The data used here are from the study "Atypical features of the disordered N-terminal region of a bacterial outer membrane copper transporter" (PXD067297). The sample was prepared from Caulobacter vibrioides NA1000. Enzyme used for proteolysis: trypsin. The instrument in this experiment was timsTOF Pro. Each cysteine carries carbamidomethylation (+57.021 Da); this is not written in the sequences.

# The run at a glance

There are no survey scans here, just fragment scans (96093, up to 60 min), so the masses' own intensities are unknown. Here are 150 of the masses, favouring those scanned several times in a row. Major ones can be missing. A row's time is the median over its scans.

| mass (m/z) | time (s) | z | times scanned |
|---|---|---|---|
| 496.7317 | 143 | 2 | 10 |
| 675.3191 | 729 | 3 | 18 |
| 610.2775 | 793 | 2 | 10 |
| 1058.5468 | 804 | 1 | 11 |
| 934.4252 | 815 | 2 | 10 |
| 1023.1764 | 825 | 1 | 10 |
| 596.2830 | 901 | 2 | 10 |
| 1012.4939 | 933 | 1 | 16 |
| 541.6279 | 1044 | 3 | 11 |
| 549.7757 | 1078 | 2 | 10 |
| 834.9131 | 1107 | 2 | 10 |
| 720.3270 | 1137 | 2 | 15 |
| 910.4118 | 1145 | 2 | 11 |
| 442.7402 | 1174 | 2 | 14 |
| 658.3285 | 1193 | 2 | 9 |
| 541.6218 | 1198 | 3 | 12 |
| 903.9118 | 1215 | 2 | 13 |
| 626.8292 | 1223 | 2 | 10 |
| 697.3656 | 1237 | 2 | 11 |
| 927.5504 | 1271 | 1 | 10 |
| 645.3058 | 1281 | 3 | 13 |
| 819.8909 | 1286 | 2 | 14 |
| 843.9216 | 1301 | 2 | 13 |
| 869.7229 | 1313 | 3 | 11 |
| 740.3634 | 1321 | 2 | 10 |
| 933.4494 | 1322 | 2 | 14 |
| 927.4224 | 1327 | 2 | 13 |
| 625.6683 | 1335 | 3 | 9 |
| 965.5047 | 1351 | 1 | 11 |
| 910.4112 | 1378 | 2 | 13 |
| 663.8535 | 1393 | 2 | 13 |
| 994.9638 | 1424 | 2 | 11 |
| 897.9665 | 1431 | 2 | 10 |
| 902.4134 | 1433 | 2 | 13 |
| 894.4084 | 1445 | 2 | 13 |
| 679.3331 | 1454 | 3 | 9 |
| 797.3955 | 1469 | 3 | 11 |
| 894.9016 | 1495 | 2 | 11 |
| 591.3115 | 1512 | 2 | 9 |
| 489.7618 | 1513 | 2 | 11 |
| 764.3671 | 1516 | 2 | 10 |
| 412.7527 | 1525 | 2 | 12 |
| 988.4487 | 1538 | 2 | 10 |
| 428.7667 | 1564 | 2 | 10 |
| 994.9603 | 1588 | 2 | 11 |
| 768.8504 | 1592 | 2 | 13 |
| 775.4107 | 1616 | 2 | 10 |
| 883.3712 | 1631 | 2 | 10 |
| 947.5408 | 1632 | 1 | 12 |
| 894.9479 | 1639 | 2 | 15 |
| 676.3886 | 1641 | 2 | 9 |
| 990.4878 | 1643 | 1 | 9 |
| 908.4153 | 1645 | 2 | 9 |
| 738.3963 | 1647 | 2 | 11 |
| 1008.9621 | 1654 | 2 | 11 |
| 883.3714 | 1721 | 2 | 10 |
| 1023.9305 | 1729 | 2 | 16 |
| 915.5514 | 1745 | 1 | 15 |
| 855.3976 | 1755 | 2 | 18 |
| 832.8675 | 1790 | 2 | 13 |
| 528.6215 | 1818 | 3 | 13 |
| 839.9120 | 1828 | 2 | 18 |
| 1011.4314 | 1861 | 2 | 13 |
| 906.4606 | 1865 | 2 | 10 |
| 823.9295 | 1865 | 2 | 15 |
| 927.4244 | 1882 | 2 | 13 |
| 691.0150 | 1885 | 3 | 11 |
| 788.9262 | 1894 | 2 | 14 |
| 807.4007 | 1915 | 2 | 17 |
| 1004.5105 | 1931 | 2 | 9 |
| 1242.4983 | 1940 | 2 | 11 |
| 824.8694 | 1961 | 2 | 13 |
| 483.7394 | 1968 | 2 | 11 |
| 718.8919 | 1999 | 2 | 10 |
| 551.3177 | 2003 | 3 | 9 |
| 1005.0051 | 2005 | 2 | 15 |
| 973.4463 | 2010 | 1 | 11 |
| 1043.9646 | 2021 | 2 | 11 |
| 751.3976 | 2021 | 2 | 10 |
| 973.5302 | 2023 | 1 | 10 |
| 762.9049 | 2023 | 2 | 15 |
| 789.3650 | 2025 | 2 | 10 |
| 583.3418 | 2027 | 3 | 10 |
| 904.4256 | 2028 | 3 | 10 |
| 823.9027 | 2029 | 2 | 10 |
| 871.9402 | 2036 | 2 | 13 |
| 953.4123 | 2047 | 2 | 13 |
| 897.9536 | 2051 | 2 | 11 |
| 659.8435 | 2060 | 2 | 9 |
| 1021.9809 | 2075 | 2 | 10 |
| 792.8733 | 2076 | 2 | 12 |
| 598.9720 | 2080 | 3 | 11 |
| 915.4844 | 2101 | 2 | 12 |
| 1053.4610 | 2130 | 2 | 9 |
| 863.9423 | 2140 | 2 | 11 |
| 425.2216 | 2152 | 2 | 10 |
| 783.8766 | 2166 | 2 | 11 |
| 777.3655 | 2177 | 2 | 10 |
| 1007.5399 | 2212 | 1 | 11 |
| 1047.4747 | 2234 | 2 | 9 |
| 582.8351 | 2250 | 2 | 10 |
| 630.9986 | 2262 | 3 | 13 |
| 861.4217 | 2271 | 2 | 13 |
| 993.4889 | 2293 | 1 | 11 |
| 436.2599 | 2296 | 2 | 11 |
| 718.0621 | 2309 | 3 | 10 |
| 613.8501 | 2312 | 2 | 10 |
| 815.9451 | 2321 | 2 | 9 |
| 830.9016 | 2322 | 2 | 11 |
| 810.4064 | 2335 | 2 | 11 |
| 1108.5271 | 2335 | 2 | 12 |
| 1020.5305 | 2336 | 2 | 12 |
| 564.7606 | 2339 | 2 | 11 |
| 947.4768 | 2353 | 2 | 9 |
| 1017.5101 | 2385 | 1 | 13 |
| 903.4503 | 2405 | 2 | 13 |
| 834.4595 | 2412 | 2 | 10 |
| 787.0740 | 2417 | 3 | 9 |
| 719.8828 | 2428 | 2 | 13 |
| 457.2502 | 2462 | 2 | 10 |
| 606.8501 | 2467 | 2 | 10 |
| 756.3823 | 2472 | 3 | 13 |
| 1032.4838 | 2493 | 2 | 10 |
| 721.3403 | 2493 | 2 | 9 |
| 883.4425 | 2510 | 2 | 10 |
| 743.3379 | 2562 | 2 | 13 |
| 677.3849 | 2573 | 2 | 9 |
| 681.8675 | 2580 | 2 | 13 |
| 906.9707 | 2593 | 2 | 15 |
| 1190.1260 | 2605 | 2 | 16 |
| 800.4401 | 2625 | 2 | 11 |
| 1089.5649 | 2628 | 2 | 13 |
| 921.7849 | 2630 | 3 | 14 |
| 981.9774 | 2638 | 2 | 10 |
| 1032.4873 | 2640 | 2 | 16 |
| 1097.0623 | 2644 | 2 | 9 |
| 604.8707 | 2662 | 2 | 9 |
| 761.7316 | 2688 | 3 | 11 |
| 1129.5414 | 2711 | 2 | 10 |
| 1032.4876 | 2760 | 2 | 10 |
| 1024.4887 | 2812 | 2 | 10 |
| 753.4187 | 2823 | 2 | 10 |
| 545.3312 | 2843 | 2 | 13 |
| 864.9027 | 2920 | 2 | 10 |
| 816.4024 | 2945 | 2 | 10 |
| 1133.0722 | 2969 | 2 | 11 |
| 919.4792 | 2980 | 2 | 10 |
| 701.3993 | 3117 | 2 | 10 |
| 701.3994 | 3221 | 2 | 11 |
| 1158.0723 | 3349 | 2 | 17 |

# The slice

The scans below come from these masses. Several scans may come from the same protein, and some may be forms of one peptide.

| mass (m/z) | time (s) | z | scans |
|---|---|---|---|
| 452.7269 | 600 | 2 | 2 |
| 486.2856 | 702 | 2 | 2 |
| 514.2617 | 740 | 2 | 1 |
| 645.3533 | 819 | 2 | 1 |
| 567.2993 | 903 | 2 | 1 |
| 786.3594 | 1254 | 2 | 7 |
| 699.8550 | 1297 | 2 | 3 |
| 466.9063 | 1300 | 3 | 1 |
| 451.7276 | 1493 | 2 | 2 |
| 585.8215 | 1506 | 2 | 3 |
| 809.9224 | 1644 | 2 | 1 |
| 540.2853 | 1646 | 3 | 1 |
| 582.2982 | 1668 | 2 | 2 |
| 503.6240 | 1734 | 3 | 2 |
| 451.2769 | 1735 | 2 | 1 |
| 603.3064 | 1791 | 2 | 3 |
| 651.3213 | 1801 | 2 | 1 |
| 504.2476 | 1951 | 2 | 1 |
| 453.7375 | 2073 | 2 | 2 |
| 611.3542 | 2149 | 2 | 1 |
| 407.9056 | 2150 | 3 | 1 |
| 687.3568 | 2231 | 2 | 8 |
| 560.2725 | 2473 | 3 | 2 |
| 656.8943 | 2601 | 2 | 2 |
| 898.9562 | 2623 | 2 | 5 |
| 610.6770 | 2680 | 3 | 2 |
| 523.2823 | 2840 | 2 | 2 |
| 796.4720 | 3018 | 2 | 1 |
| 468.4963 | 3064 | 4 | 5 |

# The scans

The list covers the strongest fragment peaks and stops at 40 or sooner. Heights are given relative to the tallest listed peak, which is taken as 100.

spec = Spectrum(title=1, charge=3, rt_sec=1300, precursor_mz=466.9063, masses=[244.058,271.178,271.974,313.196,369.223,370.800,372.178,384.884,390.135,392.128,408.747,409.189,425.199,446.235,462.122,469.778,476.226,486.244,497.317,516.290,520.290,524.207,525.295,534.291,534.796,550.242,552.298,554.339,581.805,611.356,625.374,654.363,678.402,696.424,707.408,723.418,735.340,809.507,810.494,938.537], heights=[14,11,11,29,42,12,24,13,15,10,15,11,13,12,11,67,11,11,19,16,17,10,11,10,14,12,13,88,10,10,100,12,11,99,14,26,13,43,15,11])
Annotated peaks:
  369.223 y3 +PPR
  497.317 y4 +K
  554.339 y5 +G
  625.374 y6 +A
  313.196 y6²⁺
  696.424 y7 +A
  809.507 y8 +I
  938.537 y9 +E
  469.778 y9²⁺
  534.291 y10²⁺ +E
  525.295 y10-H2O²⁺
  372.178 EEI internal
  534.796 y10²⁺ isotope
Best match: EAMEEIAAGKPPR 99%

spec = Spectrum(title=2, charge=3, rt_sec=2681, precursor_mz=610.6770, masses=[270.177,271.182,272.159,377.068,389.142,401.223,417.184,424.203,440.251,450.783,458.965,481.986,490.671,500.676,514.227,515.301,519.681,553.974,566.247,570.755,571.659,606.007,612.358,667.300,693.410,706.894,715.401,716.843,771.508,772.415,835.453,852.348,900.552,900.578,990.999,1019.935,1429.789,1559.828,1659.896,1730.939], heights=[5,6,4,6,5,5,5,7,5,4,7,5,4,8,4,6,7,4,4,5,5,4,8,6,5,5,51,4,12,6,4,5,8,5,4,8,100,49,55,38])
Annotated peaks:
  771.508 y6
  900.552 y7 +E
  450.783 y7²⁺
  515.301 y8²⁺ +E
  1429.789 y12
  715.401 y12²⁺
  1659.896 y14 +VM
  553.974 y14³⁺
  1730.939 y15 +A
  270.177 b3 +VAV
  401.223 b4 +M
  706.894 y12-NH3²⁺
  772.415 y13-NH3²⁺
Best match: VAVMGELTEEKLELLR 90%

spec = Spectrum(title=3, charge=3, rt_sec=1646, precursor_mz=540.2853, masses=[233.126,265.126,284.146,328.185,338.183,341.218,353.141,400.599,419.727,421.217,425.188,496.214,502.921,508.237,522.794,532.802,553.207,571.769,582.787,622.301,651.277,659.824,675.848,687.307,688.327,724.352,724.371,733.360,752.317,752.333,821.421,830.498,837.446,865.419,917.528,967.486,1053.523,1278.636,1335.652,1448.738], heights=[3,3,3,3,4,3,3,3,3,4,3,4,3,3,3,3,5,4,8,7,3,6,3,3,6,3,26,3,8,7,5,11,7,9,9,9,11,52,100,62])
Annotated peaks:
  338.183 y2 +YR
  837.446 y6
  1053.523 y8 +SE
  1278.636 y10 +PQ
  1335.652 y11 +G
  1448.738 y12 +I
  341.218 b4
  582.787 y9-NH3²⁺
  659.824 y11-NH3²⁺
Best match: AVIGPQSELEKEYR 99%

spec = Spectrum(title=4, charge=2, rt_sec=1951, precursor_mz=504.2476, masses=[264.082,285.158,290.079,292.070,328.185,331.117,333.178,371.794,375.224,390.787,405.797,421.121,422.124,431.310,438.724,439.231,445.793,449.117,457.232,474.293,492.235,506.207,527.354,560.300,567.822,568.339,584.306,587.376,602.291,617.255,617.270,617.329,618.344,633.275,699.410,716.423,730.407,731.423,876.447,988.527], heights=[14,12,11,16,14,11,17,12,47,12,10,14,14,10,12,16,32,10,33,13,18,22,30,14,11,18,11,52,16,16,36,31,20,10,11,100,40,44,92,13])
Annotated peaks:
  375.224 y3 +DLK
  474.293 y4 +V
  587.376 y5 +L
  716.423 y6 +E
  876.447 y7 +C
  438.724 y7²⁺
  421.121 b3 +MCE
  633.275 b5 +LV
  264.082 a2
  328.185 LVD internal
  457.232 ELVD internal
Best match: MCELVDLK 99%
Apparently also in the isolation window: LYLGNLDAK/2 at m/z 503.78, with y3 333.178, y5 560.300, y6 617.329, y7 730.407

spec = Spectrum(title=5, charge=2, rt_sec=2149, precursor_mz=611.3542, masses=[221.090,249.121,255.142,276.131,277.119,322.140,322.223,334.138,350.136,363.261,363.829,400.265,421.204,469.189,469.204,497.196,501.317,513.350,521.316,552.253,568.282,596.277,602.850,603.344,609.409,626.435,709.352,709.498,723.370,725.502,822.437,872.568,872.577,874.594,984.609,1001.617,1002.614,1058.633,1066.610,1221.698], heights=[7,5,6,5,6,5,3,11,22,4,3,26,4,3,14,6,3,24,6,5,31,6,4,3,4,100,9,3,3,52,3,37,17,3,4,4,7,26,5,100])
Annotated peaks:
  400.265 y3 +KPR
  513.350 y4 +L
  626.435 y5 +L
  725.502 y6 +V
  363.261 y6²⁺
  872.568 y7 +F
  1001.617 y8 +E
  501.317 y8²⁺
  1058.633 y9 +G
  221.090 b2 +YG
  350.136 b3 +E
  497.196 b4 +F
  596.277 b5 +V
  709.352 b6 +L
  822.437 b7 +L
  255.142 y2-NH3
  609.409 y5-NH3
  521.316 y9-NH3²⁺
  322.140 a3
  469.204 a4
  602.850 precursor-NH3²⁺
  1221.698 precursor
  249.121 EF-CO internal
  277.119 EF internal
  334.138 GEF internal
Best match: YGEFVLLKPR 99%

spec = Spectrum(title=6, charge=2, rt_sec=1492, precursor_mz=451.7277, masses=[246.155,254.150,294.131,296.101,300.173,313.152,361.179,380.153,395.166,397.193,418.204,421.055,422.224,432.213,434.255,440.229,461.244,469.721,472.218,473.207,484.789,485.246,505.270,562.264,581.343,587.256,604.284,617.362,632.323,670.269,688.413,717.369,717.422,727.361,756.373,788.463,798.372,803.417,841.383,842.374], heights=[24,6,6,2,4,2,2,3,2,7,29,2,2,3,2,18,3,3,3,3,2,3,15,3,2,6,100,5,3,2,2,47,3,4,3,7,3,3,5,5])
Annotated peaks:
  246.155 y2 +AR
  361.179 y3 +D
  418.204 y4 +G
  604.284 y5 +W
  717.369 y6 +L
  485.246 b4
  587.256 y5-NH3
  294.131 y5-NH3²⁺
  300.173 LW internal
  472.218 LWGD internal
Best match: ANLWGDAR 99%

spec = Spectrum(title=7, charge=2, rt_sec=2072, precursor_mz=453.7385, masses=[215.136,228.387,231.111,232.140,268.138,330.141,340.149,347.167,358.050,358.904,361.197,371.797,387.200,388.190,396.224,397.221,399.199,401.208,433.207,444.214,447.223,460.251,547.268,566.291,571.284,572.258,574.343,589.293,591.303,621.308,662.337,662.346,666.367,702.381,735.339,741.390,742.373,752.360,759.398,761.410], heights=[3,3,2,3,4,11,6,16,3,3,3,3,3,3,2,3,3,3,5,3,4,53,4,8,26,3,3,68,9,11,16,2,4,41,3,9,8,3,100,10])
Annotated peaks:
  232.140 y2 +GR
  347.167 y3 +D
  460.251 y4 +L
  589.293 y5 +E
  702.381 y6 +L
  759.398 y7 +G
  447.223 b4
  330.141 y3-NH3
  571.284 y5-H2O
  741.390 y7-H2O
  742.373 y7-NH3
Best match: FGLELDGR 99%

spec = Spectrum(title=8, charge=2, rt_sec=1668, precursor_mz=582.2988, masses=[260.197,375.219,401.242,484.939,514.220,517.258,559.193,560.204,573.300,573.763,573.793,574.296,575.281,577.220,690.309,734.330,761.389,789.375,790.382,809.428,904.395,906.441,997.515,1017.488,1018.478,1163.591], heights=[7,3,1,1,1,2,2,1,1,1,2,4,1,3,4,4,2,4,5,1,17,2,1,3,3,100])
Compared with scan 4, the neutral mass is about 156.10 Da heavier. Recurring here: that scan's y3. Shifted by that mass: scan 4's b3 to 577.220 (b4 here), b5 to 789.375 (b6 here).
Annotated peaks:
  260.197 y2 +LK
  375.219 y3 +D
  577.220 b4
  690.309 b5 +L
  789.375 b6 +V
  904.395 b7 +D
  1017.488 b8 +L
  560.204 b4-NH3
  573.300 precursor-H2O²⁺
  573.793 precursor-NH3²⁺
  1163.591 precursor
Best match: RMCELVDLK 99%

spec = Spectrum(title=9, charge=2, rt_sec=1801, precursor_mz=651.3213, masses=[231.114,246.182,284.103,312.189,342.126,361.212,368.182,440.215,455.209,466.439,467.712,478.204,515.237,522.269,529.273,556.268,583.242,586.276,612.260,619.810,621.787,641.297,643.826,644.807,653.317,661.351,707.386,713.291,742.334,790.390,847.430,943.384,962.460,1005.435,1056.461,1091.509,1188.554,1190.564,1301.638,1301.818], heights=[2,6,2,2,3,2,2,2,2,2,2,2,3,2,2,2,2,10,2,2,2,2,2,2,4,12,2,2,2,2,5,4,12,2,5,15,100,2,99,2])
Annotated peaks:
  246.182 y2 +VK
  361.212 y3 +D
  661.351 y6 +TQA
  847.430 y7 +W
  962.460 y8 +D
  1091.509 y9 +E
  1188.554 y10 +P
  455.209 b4
  641.297 b5 +W
  742.334 b6 +T
  1056.461 b9 +QAD
  586.276 y10-NH3²⁺
  312.189 a3
  1301.638 precursor
Best match: LPEDWTQADVK 99%

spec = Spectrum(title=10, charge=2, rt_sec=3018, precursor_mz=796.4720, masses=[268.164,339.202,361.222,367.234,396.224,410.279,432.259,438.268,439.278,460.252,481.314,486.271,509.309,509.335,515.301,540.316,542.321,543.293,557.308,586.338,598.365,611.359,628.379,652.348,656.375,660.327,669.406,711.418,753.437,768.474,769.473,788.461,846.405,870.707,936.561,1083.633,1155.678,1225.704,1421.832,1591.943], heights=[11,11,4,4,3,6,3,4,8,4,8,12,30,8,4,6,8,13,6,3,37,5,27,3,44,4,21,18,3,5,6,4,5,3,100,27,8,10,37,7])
Annotated peaks:
  598.365 y6
  669.406 y7 +A
  768.474 y8 +V
  936.561 y10 +PA
  1083.633 y11 +F
  542.321 y11²⁺
  1225.704 y13 +AA
  1421.832 y15 +PV
  711.418 y15²⁺
  268.164 b3 +GLP
  367.234 b4 +V
  438.268 b5 +A
  509.309 b6 +A
  656.375 b7 +F
  753.437 b8 +P
  410.279 a5
  481.314 a6
  628.379 a7
  1591.943 precursor
  339.202 PVAA internal
  486.271 PVAAF internal
Best match: GLPVAAFPAVAPAALAR 99%

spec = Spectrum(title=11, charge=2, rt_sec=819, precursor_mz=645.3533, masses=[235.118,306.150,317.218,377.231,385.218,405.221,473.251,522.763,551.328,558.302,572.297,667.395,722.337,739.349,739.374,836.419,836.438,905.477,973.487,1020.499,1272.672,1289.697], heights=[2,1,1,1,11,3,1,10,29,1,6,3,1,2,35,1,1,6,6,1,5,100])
Annotated peaks:
  317.218 y3 +AVK
  551.328 y5 +PH
  905.477 y9
  1020.499 y10 +D
  385.218 b3 +RLD
  739.374 b7
  836.419 b8 +P
  973.487 b9 +H
  522.763 b10²⁺ +A
  572.297 b11²⁺ +V
  558.302 y11-H2O²⁺
  722.337 b7-NH3
  1289.697 precursor
  235.118 PH internal
  405.221 PHAV internal
Best match: RLDPAADPHAVK 99%

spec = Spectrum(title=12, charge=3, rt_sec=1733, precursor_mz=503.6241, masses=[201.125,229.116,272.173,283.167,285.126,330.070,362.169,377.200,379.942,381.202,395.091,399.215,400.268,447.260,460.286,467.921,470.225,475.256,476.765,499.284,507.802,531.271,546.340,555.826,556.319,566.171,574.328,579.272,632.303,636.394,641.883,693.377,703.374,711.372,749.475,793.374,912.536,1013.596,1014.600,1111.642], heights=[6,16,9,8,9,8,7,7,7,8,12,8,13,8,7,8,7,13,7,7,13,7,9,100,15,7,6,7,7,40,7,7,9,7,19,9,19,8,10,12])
Annotated peaks:
  272.173 y2 +PR
  400.268 y3 +K
  636.394 y5 +VH
  749.475 y6 +L
  912.536 y7 +Y
  1013.596 y8 +T
  555.826 y9²⁺ +P
  229.116 b2 +LD
  201.125 a2
  362.169 PTY internal
  475.256 PTYL internal
  574.328 PTYLV internal
  1014.600 y8 isotope
Best match: LDAVPTYLVHKPR 99%

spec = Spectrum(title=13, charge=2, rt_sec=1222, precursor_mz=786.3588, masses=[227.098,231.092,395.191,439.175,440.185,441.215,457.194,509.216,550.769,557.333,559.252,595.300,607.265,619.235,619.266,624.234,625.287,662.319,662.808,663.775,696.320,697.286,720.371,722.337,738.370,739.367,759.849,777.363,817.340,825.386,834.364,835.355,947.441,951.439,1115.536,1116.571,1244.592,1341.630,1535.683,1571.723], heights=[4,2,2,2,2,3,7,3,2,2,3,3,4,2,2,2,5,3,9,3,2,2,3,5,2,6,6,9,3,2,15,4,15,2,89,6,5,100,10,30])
Annotated peaks:
  619.266 y5
  834.364 y7 +SQ
  947.441 y8 +L
  1115.536 y10 +PA
  1244.592 y11 +E
  1341.630 y12 +P
  457.194 b4
  625.287 b6 +PA
  738.370 b7 +L
  825.386 b8 +S
  817.340 y7-NH3
  662.319 y12-H2O²⁺
  662.808 y12-NH3²⁺
  439.175 b4-H2O
  607.265 b6-H2O
  777.363 precursor-H2O²⁺
  1571.723 precursor
  395.191 PEPA internal
Best match: ETPEPALSQDEEAR 99%

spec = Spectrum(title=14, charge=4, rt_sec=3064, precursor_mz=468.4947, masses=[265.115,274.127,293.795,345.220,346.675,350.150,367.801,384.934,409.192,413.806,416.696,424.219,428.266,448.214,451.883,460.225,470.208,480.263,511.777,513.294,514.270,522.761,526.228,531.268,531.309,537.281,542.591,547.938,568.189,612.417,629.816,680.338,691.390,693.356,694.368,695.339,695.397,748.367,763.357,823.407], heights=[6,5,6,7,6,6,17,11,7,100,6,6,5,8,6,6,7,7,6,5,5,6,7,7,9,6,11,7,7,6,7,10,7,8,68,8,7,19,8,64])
Annotated peaks: no ion series assigned
Best match: no confident match

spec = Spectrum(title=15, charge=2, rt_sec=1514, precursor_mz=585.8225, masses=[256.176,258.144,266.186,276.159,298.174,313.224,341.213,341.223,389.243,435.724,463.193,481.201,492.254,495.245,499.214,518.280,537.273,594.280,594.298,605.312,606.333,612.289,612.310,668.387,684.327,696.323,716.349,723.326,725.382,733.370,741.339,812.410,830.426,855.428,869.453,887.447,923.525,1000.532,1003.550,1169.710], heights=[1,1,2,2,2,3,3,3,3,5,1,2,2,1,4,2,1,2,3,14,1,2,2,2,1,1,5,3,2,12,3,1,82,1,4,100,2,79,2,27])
Compared with scan 3, the neutral mass is about 448.20 Da lighter. The peaks in common include that scan's b4. Moved by the same mass: that scan's y6 to 389.243 (y3 here), y8 to 605.312 (y5 here), y10 to 830.426 (y7 here), y11 to 887.447 (y8 here), y12 to 1000.532 (y9 here).
Annotated peaks:
  276.159 y2 +EK
  389.243 y3 +L
  518.280 y4 +E
  605.312 y5 +S
  733.370 y6 +Q
  830.426 y7 +P
  887.447 y8 +G
  1000.532 y9 +I
  341.223 b4
  258.144 y2-H2O
  716.349 y6-NH3
  812.410 y7-H2O
  869.453 y8-H2O
  492.254 y9-NH3²⁺
  266.186 b3-H2O
  313.224 a4
Best match: AVIGPQSELEK 99%

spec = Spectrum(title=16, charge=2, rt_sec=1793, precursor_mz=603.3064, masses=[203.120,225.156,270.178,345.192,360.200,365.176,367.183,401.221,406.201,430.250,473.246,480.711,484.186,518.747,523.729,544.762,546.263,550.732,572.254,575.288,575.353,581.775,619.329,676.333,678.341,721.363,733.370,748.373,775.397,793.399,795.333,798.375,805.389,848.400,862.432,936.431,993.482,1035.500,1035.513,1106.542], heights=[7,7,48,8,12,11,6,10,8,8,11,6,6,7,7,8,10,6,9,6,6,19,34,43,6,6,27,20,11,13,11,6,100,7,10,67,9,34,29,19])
Relative to scan 2, this peptide measures about 624.41 Da lighter. The peaks in common include that scan's b3 and b4. Shifted by that mass: scan 2's y12 to 805.389 (y7 here), y14 to 1035.500 (y9 here), y15 to 1106.542 (y10 here).
Annotated peaks:
  619.329 y5
  748.373 y6 +E
  805.389 y7 +G
  936.431 y8 +M
  1035.500 y9 +V
  1106.542 y10 +A
  270.178 b3 +VAV
  401.221 b4 +M
  544.762 y10-H2O²⁺
Best match: VAVMGELTEEK 99%

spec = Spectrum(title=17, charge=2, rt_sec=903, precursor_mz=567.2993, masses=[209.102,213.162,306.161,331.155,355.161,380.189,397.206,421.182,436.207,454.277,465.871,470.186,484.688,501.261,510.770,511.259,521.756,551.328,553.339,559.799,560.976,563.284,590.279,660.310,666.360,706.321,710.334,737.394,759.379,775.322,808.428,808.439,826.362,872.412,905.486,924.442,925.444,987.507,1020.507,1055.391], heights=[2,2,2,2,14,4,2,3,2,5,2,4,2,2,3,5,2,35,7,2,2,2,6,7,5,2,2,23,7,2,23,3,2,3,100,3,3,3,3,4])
Compared with scan 11, the neutral mass is about 156.11 Da lighter. The peaks in common include that scan's y5, y9 and y10.
Annotated peaks:
  454.277 y4
  551.328 y5 +P
  666.360 y6 +D
  737.394 y7 +A
  808.428 y8 +A
  905.486 y9 +P
  1020.507 y10 +D
  397.206 b4
  987.507 b10
  209.102 HA internal
  355.161 DPAA internal
  421.182 ADPH internal
Best match: LDPAADPHAVK 99%

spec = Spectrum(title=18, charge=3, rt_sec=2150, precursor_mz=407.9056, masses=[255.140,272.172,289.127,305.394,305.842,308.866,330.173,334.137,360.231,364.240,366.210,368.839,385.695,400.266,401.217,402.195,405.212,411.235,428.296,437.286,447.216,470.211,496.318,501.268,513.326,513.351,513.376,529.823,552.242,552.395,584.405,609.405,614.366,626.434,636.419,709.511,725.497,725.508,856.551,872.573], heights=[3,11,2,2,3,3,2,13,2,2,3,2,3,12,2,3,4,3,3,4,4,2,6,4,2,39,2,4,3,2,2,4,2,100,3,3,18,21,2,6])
Same neutral mass as scan 5, in a different charge state and at about the same time. Recurring here: scan 5's y3, y4, y5, y6 and y7.
Annotated peaks:
  272.172 y2 +PR
  400.266 y3 +K
  513.351 y4 +L
  626.434 y5 +L
  725.508 y6 +V
  872.573 y7 +F
  529.823 y9²⁺ +GE
  496.318 y4-NH3
  609.405 y5-NH3
  334.137 GEF internal
  360.231 FVL internal
Best match: YGEFVLLKPR 99%

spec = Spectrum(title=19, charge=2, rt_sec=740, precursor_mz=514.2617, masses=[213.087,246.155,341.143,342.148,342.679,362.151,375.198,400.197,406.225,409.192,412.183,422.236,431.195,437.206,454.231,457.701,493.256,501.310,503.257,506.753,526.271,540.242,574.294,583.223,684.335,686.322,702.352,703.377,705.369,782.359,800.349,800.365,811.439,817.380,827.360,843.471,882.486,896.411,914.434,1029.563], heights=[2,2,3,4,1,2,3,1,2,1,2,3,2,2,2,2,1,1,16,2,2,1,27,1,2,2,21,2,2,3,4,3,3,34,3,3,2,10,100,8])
Annotated peaks:
  246.155 y2 +AR
  375.198 y3 +E
  503.257 y4 +Q
  574.294 y5 +A
  702.352 y6 +Q
  817.380 y7 +D
  409.192 y7²⁺
  914.434 y8 +P
  454.231 b4
  782.359 b7 +AQE
  684.335 y6-H2O
  800.349 y7-NH3
  896.411 y8-H2O
  437.206 b4-NH3
  213.087 PD internal
  341.143 PDQ internal
  412.183 PDQA internal
  540.242 PDQAQ internal
Best match: LPDQAQEAR 99%

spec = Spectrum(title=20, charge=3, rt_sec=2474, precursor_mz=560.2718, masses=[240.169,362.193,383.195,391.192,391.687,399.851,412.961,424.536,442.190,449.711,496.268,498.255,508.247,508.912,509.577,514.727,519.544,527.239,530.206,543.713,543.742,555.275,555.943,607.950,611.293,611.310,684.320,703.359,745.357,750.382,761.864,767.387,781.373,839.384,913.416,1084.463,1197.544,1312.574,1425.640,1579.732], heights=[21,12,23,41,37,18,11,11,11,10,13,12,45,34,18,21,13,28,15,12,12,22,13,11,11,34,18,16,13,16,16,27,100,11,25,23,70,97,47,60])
Annotated peaks:
  498.255 y3 +HWR
  555.275 y4 +G
  684.320 y5 +E
  781.373 y6 +P
  391.192 y6²⁺
  1084.463 y9 +GDM
  1197.544 y10 +L
  1312.574 y11 +D
  1425.640 y12 +L
  761.864 y13²⁺ +P
  1579.732 y14 +G
  767.387 b8
  383.195 GPLD internal
Best match: VGPLDLGDMPEGHWR 99%

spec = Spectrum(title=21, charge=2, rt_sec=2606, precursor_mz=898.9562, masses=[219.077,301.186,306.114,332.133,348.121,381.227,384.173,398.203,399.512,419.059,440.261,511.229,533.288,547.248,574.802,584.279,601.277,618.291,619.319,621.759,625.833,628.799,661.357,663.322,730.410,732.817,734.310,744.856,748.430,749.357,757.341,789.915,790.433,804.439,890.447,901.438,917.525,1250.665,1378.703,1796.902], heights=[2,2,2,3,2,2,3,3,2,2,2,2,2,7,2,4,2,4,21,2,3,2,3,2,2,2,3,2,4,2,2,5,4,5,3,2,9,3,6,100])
Annotated peaks:
  619.319 y5
  804.439 y7 +GK
  917.525 y8 +I
  1250.665 y11 +ADF
  625.833 y11²⁺
  661.357 y12²⁺ +A
  1378.703 y13 +G
  789.915 y15²⁺ +SL
  219.077 b2 +SM
  306.114 b3 +S
  547.248 b6 +LGA
  618.291 b7 +A
  890.447 precursor-NH3²⁺
  1796.902 precursor
Best match: SMSLGAADFIGKPFEAR 99%

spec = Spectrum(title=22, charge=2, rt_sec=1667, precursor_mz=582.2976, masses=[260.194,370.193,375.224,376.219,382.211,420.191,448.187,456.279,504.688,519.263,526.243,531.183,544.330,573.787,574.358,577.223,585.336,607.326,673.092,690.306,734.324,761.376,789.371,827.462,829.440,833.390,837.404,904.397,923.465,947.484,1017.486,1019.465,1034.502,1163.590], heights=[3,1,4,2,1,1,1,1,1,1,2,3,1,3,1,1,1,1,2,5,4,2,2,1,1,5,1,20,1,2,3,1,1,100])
The same precursor as scan 8 and at about the same time. Shared peaks include scan 8's b4, b5, b6, b7, b8, y2 and y3.
Annotated peaks:
  260.194 y2 +LK
  375.224 y3 +D
  448.187 b3 +RMC
  577.223 b4 +E
  690.306 b5 +L
  789.371 b6 +V
  904.397 b7 +D
  1017.486 b8 +L
  456.279 y4-H2O
  420.191 a3
  761.376 a6
  573.787 precursor-NH3²⁺
  1163.590 precursor
Best match: RMCELVDLK 99%

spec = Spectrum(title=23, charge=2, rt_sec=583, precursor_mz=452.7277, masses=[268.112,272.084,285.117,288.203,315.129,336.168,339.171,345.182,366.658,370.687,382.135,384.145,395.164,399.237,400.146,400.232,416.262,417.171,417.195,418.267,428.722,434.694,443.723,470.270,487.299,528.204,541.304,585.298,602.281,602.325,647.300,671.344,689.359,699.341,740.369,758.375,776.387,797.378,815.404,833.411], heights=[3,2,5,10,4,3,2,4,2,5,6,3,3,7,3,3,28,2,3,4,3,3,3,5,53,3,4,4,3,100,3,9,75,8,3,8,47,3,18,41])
Annotated peaks:
  288.203 y2 +IR
  416.262 y3 +Q
  487.299 y4 +A
  602.325 y5 +D
  689.359 y6 +S
  345.182 y6²⁺
  776.387 y7 +S
  833.411 y8 +G
  399.237 y3-NH3
  470.270 y4-NH3
  585.298 y5-NH3
  671.344 y6-H2O
  758.375 y7-H2O
  815.404 y8-H2O
  285.117 b4-H2O
  400.146 b5-H2O
  443.723 precursor-H2O²⁺
  315.129 DAQ internal
Best match: AGSSDAQIR 99%

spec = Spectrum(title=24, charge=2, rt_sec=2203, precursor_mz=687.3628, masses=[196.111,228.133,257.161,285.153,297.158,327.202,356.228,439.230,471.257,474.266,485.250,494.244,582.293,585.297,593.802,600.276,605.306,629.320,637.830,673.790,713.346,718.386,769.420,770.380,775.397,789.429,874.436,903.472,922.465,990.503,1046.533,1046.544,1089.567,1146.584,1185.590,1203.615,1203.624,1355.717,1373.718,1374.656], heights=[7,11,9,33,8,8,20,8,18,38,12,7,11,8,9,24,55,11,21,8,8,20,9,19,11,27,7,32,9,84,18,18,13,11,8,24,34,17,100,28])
Annotated peaks:
  474.266 y4
  605.306 y5 +M
  718.386 y6 +L
  789.429 y7 +A
  903.472 y8 +N
  990.503 y9 +S
  1089.567 y10 +V
  1146.584 y11 +G
  1203.615 y12 +G
  637.830 y13²⁺ +A
  228.133 b3 +VAG
  285.153 b4 +G
  471.257 b6 +VS
  585.297 b7 +N
  769.420 b9 +AL
  1185.590 y12-H2O
  593.802 y12-NH3²⁺
  629.320 y13-NH3²⁺
  257.161 a4
  1373.718 precursor
Best match: VAGGVSNALMGEIR 99%

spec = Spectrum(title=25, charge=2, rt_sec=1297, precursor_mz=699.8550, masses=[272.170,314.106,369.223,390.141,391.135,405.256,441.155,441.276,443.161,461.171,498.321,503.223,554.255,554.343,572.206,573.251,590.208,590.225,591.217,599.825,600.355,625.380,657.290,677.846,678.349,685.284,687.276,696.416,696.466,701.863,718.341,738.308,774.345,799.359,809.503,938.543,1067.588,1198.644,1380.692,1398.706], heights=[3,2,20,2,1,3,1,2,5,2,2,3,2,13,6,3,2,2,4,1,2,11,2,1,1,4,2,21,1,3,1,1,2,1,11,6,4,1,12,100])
Same neutral mass as scan 1, at another charge and at about the same time. The peaks in common include scan 1's y3, y5, y6, y7, y8 and y9.
Annotated peaks:
  272.170 y2 +PR
  369.223 y3 +P
  554.343 y5 +GK
  625.380 y6 +A
  696.416 y7 +A
  809.503 y8 +I
  405.256 y8²⁺
  938.543 y9 +E
  1067.588 y10 +E
  1198.644 y11 +M
  599.825 y11²⁺
  461.171 b4
  590.208 b5 +E
  774.345 b7 +IA
  443.161 b4-H2O
  572.206 b5-H2O
  685.284 b6-H2O
  1398.706 precursor
Best match: EAMEEIAAGKPPR 99%

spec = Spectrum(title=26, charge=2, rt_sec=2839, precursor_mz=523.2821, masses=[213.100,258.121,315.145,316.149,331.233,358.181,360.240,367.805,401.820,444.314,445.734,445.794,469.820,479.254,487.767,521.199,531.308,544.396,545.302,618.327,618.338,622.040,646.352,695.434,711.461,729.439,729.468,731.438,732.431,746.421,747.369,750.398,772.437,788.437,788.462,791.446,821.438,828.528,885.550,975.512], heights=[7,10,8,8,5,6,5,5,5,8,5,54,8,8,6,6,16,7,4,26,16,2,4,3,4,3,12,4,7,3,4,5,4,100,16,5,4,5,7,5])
Annotated peaks:
  531.308 y4
  618.338 y5 +S
  788.437 y7 +GL
  487.767 y8²⁺ +W
  258.121 b2 +AW
  315.145 b3 +G
  479.254 y8-NH3²⁺
Best match: AWGLSGLWR 98%

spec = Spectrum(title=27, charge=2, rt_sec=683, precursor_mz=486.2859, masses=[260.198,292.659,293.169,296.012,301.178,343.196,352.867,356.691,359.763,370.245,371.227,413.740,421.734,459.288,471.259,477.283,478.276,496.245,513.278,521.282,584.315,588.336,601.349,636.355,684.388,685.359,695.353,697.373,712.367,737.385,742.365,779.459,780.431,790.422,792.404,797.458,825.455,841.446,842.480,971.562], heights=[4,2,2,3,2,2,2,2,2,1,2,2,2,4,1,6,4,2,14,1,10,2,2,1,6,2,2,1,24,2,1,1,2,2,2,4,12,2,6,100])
Annotated peaks:
  260.198 y2 +LK
  459.288 y4 +AQ
  588.336 y5 +E
  513.278 b4
  584.315 b5 +A
  292.659 b5²⁺
  712.367 b6 +Q
  356.691 b6²⁺
  825.455 b7 +L
  370.245 y3-H2O
  371.227 y3-NH3
  413.740 y7-NH3²⁺
  496.245 b4-NH3
  695.353 b6-NH3
  797.458 a7
  477.283 precursor-H2O²⁺
  971.562 precursor
Best match: QRVEAQLK 98%

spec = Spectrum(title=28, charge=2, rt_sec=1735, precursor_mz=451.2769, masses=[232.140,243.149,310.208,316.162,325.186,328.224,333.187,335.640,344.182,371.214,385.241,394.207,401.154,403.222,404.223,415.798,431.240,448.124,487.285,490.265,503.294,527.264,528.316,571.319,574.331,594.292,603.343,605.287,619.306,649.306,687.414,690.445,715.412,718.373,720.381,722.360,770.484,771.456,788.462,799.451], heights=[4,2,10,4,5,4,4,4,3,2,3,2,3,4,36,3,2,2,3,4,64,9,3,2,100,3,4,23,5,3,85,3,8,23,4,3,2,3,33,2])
Annotated peaks:
  232.140 y2 +GR
  333.187 y3 +T
  404.223 y4 +A
  503.294 y5 +V
  574.331 y6 +A
  687.414 y7 +L
  788.462 y8 +T
  328.224 b3 +LTL
  316.162 y3-NH3
  385.241 TLAV internal
Best match: LTLAVATGR 99%

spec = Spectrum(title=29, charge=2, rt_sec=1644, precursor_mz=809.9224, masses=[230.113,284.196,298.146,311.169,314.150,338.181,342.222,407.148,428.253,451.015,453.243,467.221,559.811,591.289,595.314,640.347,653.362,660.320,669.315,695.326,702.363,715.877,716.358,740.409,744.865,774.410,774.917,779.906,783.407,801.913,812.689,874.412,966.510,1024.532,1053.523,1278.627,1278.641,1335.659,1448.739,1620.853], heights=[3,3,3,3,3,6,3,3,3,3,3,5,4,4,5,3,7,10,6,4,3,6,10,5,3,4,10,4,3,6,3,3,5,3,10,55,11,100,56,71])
Same neutral mass as scan 3, at another charge and at about the same time. The peaks in common include that scan's y2, y8, y10, y11 and y12.
Annotated peaks:
  338.181 y2 +YR
  467.221 y3 +E
  595.314 y4 +K
  1053.523 y8
  591.289 y9²⁺ +Q
  1278.627 y10 +P
  1335.659 y11 +G
  1448.739 y12 +I
  774.410 y13²⁺ +V
  284.196 b3 +AVI
  653.362 b7
  1024.532 b10 +ELE
  715.877 y12-H2O²⁺
  716.358 y12-NH3²⁺
Best match: AVIGPQSELEKEYR 99%

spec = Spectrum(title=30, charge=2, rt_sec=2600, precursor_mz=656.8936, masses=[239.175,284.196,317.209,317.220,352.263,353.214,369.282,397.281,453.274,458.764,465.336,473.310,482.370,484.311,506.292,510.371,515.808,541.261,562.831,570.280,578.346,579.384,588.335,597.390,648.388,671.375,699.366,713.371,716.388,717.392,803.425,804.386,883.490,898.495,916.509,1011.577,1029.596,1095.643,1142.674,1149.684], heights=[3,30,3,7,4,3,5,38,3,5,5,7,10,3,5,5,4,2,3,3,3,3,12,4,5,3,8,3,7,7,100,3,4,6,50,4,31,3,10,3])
Annotated peaks:
  317.220 y3 +VAK
  473.310 y5 +GV
  588.335 y6 +D
  716.388 y7 +Q
  803.425 y8 +S
  916.509 y9 +L
  458.764 y9²⁺
  1029.596 y10 +L
  1142.674 y11 +L
  284.196 b3 +GLL
  397.281 b4 +L
  510.371 b5 +L
  597.390 b6 +S
  1095.643 b11
  699.366 y7-NH3
  898.495 y9-H2O
  1011.577 y10-H2O
  506.292 y10-H2O²⁺
  562.831 y11-H2O²⁺
  579.384 b6-H2O
  482.370 a5
  648.388 precursor-NH3²⁺
Best match: GLLLLSQDGVVAK 99%

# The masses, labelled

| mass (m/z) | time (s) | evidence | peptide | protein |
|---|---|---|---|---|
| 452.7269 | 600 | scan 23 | AGSSDAQIR | Cytochrome c-type biogenesis protein (A0A0H3CAV2) |
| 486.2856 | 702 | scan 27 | QRVEAQLK | Phytoene/squalene synthase family protein (A0A0H3CB12) |
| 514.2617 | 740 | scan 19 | LPDQAQEAR | Cytochrome c-type biogenesis protein (A0A0H3CAV2) |
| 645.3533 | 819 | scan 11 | RLDPAADPHAVK | Phytoene/squalene synthase family protein (A0A0H3CB12) |
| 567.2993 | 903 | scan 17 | LDPAADPHAVK | Phytoene/squalene synthase family protein (A0A0H3CB12) |
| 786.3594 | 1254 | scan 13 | ETPEPALSQDEEAR | Cytochrome c-type biogenesis protein (A0A0H3CAV2) |
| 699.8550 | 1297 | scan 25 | EAMEEIAAGKPPR | Phytoene/squalene synthase family protein (A0A0H3CB12) |
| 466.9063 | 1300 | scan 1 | EAMEEIAAGKPPR | Phytoene/squalene synthase family protein (A0A0H3CB12) |
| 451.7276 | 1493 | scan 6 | ANLWGDAR | Dual-specificity RNA pseudouridine synthase RluF (A0A0H3C4W2) |
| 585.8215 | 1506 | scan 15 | AVIGPQSELEK | Dual-specificity RNA pseudouridine synthase RluF (A0A0H3C4W2) |
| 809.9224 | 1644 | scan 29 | AVIGPQSELEKEYR | Dual-specificity RNA pseudouridine synthase RluF (A0A0H3C4W2) |
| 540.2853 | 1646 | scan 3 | AVIGPQSELEKEYR | Dual-specificity RNA pseudouridine synthase RluF (A0A0H3C4W2) |
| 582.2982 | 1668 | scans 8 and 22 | RMCELVDLK | Dual-specificity RNA pseudouridine synthase RluF (A0A0H3C4W2) |
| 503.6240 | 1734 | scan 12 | LDAVPTYLVHKPR | Dual-specificity RNA pseudouridine synthase RluF (A0A0H3C4W2) |
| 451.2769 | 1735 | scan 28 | LTLAVATGR | Phytoene/squalene synthase family protein (A0A0H3CB12) |
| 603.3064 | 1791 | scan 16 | VAVMGELTEEK | Dual-specificity RNA pseudouridine synthase RluF (A0A0H3C4W2) |
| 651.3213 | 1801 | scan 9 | LPEDWTQADVK | Phytoene/squalene synthase family protein (A0A0H3CB12) |
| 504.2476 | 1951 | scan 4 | MCELVDLK | Dual-specificity RNA pseudouridine synthase RluF (A0A0H3C4W2) |
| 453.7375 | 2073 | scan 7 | FGLELDGR | Dual-specificity RNA pseudouridine synthase RluF (A0A0H3C4W2) |
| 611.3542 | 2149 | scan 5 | YGEFVLLKPR | Cytochrome c-type biogenesis protein (A0A0H3CAV2) |
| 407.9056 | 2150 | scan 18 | YGEFVLLKPR | Cytochrome c-type biogenesis protein (A0A0H3CAV2) |
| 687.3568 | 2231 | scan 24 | VAGGVSNALMGEIR | Phytoene/squalene synthase family protein (A0A0H3CB12) |
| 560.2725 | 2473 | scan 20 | VGPLDLGDMPEGHWR | Dual-specificity RNA pseudouridine synthase RluF (A0A0H3C4W2) |
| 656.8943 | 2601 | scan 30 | GLLLLSQDGVVAK | Dual-specificity RNA pseudouridine synthase RluF (A0A0H3C4W2) |
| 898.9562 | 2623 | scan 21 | SMSLGAADFIGKPFEAR | Two-component receiver domain protein (A0A0H3C5W1) |
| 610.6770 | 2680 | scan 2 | VAVMGELTEEKLELLR | Dual-specificity RNA pseudouridine synthase RluF (A0A0H3C4W2) |
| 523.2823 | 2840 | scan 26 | AWGLSGLWR | Phytoene/squalene synthase family protein (A0A0H3CB12) |
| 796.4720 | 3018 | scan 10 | GLPVAAFPAVAPAALAR | Phytoene/squalene synthase family protein (A0A0H3CB12) |
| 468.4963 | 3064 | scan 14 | unknown | - |

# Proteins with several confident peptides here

- Scans 1, 9, 10, 11, 17, 24, 25, 26, 27 and 28: 9 peptides of Phytoene/squalene synthase family protein (CCNA_02066, A0A0H3CB12). These scans cover residues 47-60, 66-78, 136-147, 152-160, 169-187, 195-211 and 228-236 of its 237 residues.
- Scans 2, 3, 4, 6, 7, 8, 12, 15, 16, 20, 22, 29 and 30: 11 peptides of Dual-specificity RNA pseudouridine synthase RluF (CCNA_00898, A0A0H3C4W2). These scans cover residues 69-81, 102-109, 132-182, 211-219 and 228-242 of its 255 residues.
- Scans 5, 13, 18, 19 and 23: 4 peptides of Cytochrome c-type biogenesis protein (CCNA_02847, A0A0H3CAV2). These scans cover residues 27-35, 74-82, 89-98 and 129-142 of its 150 residues.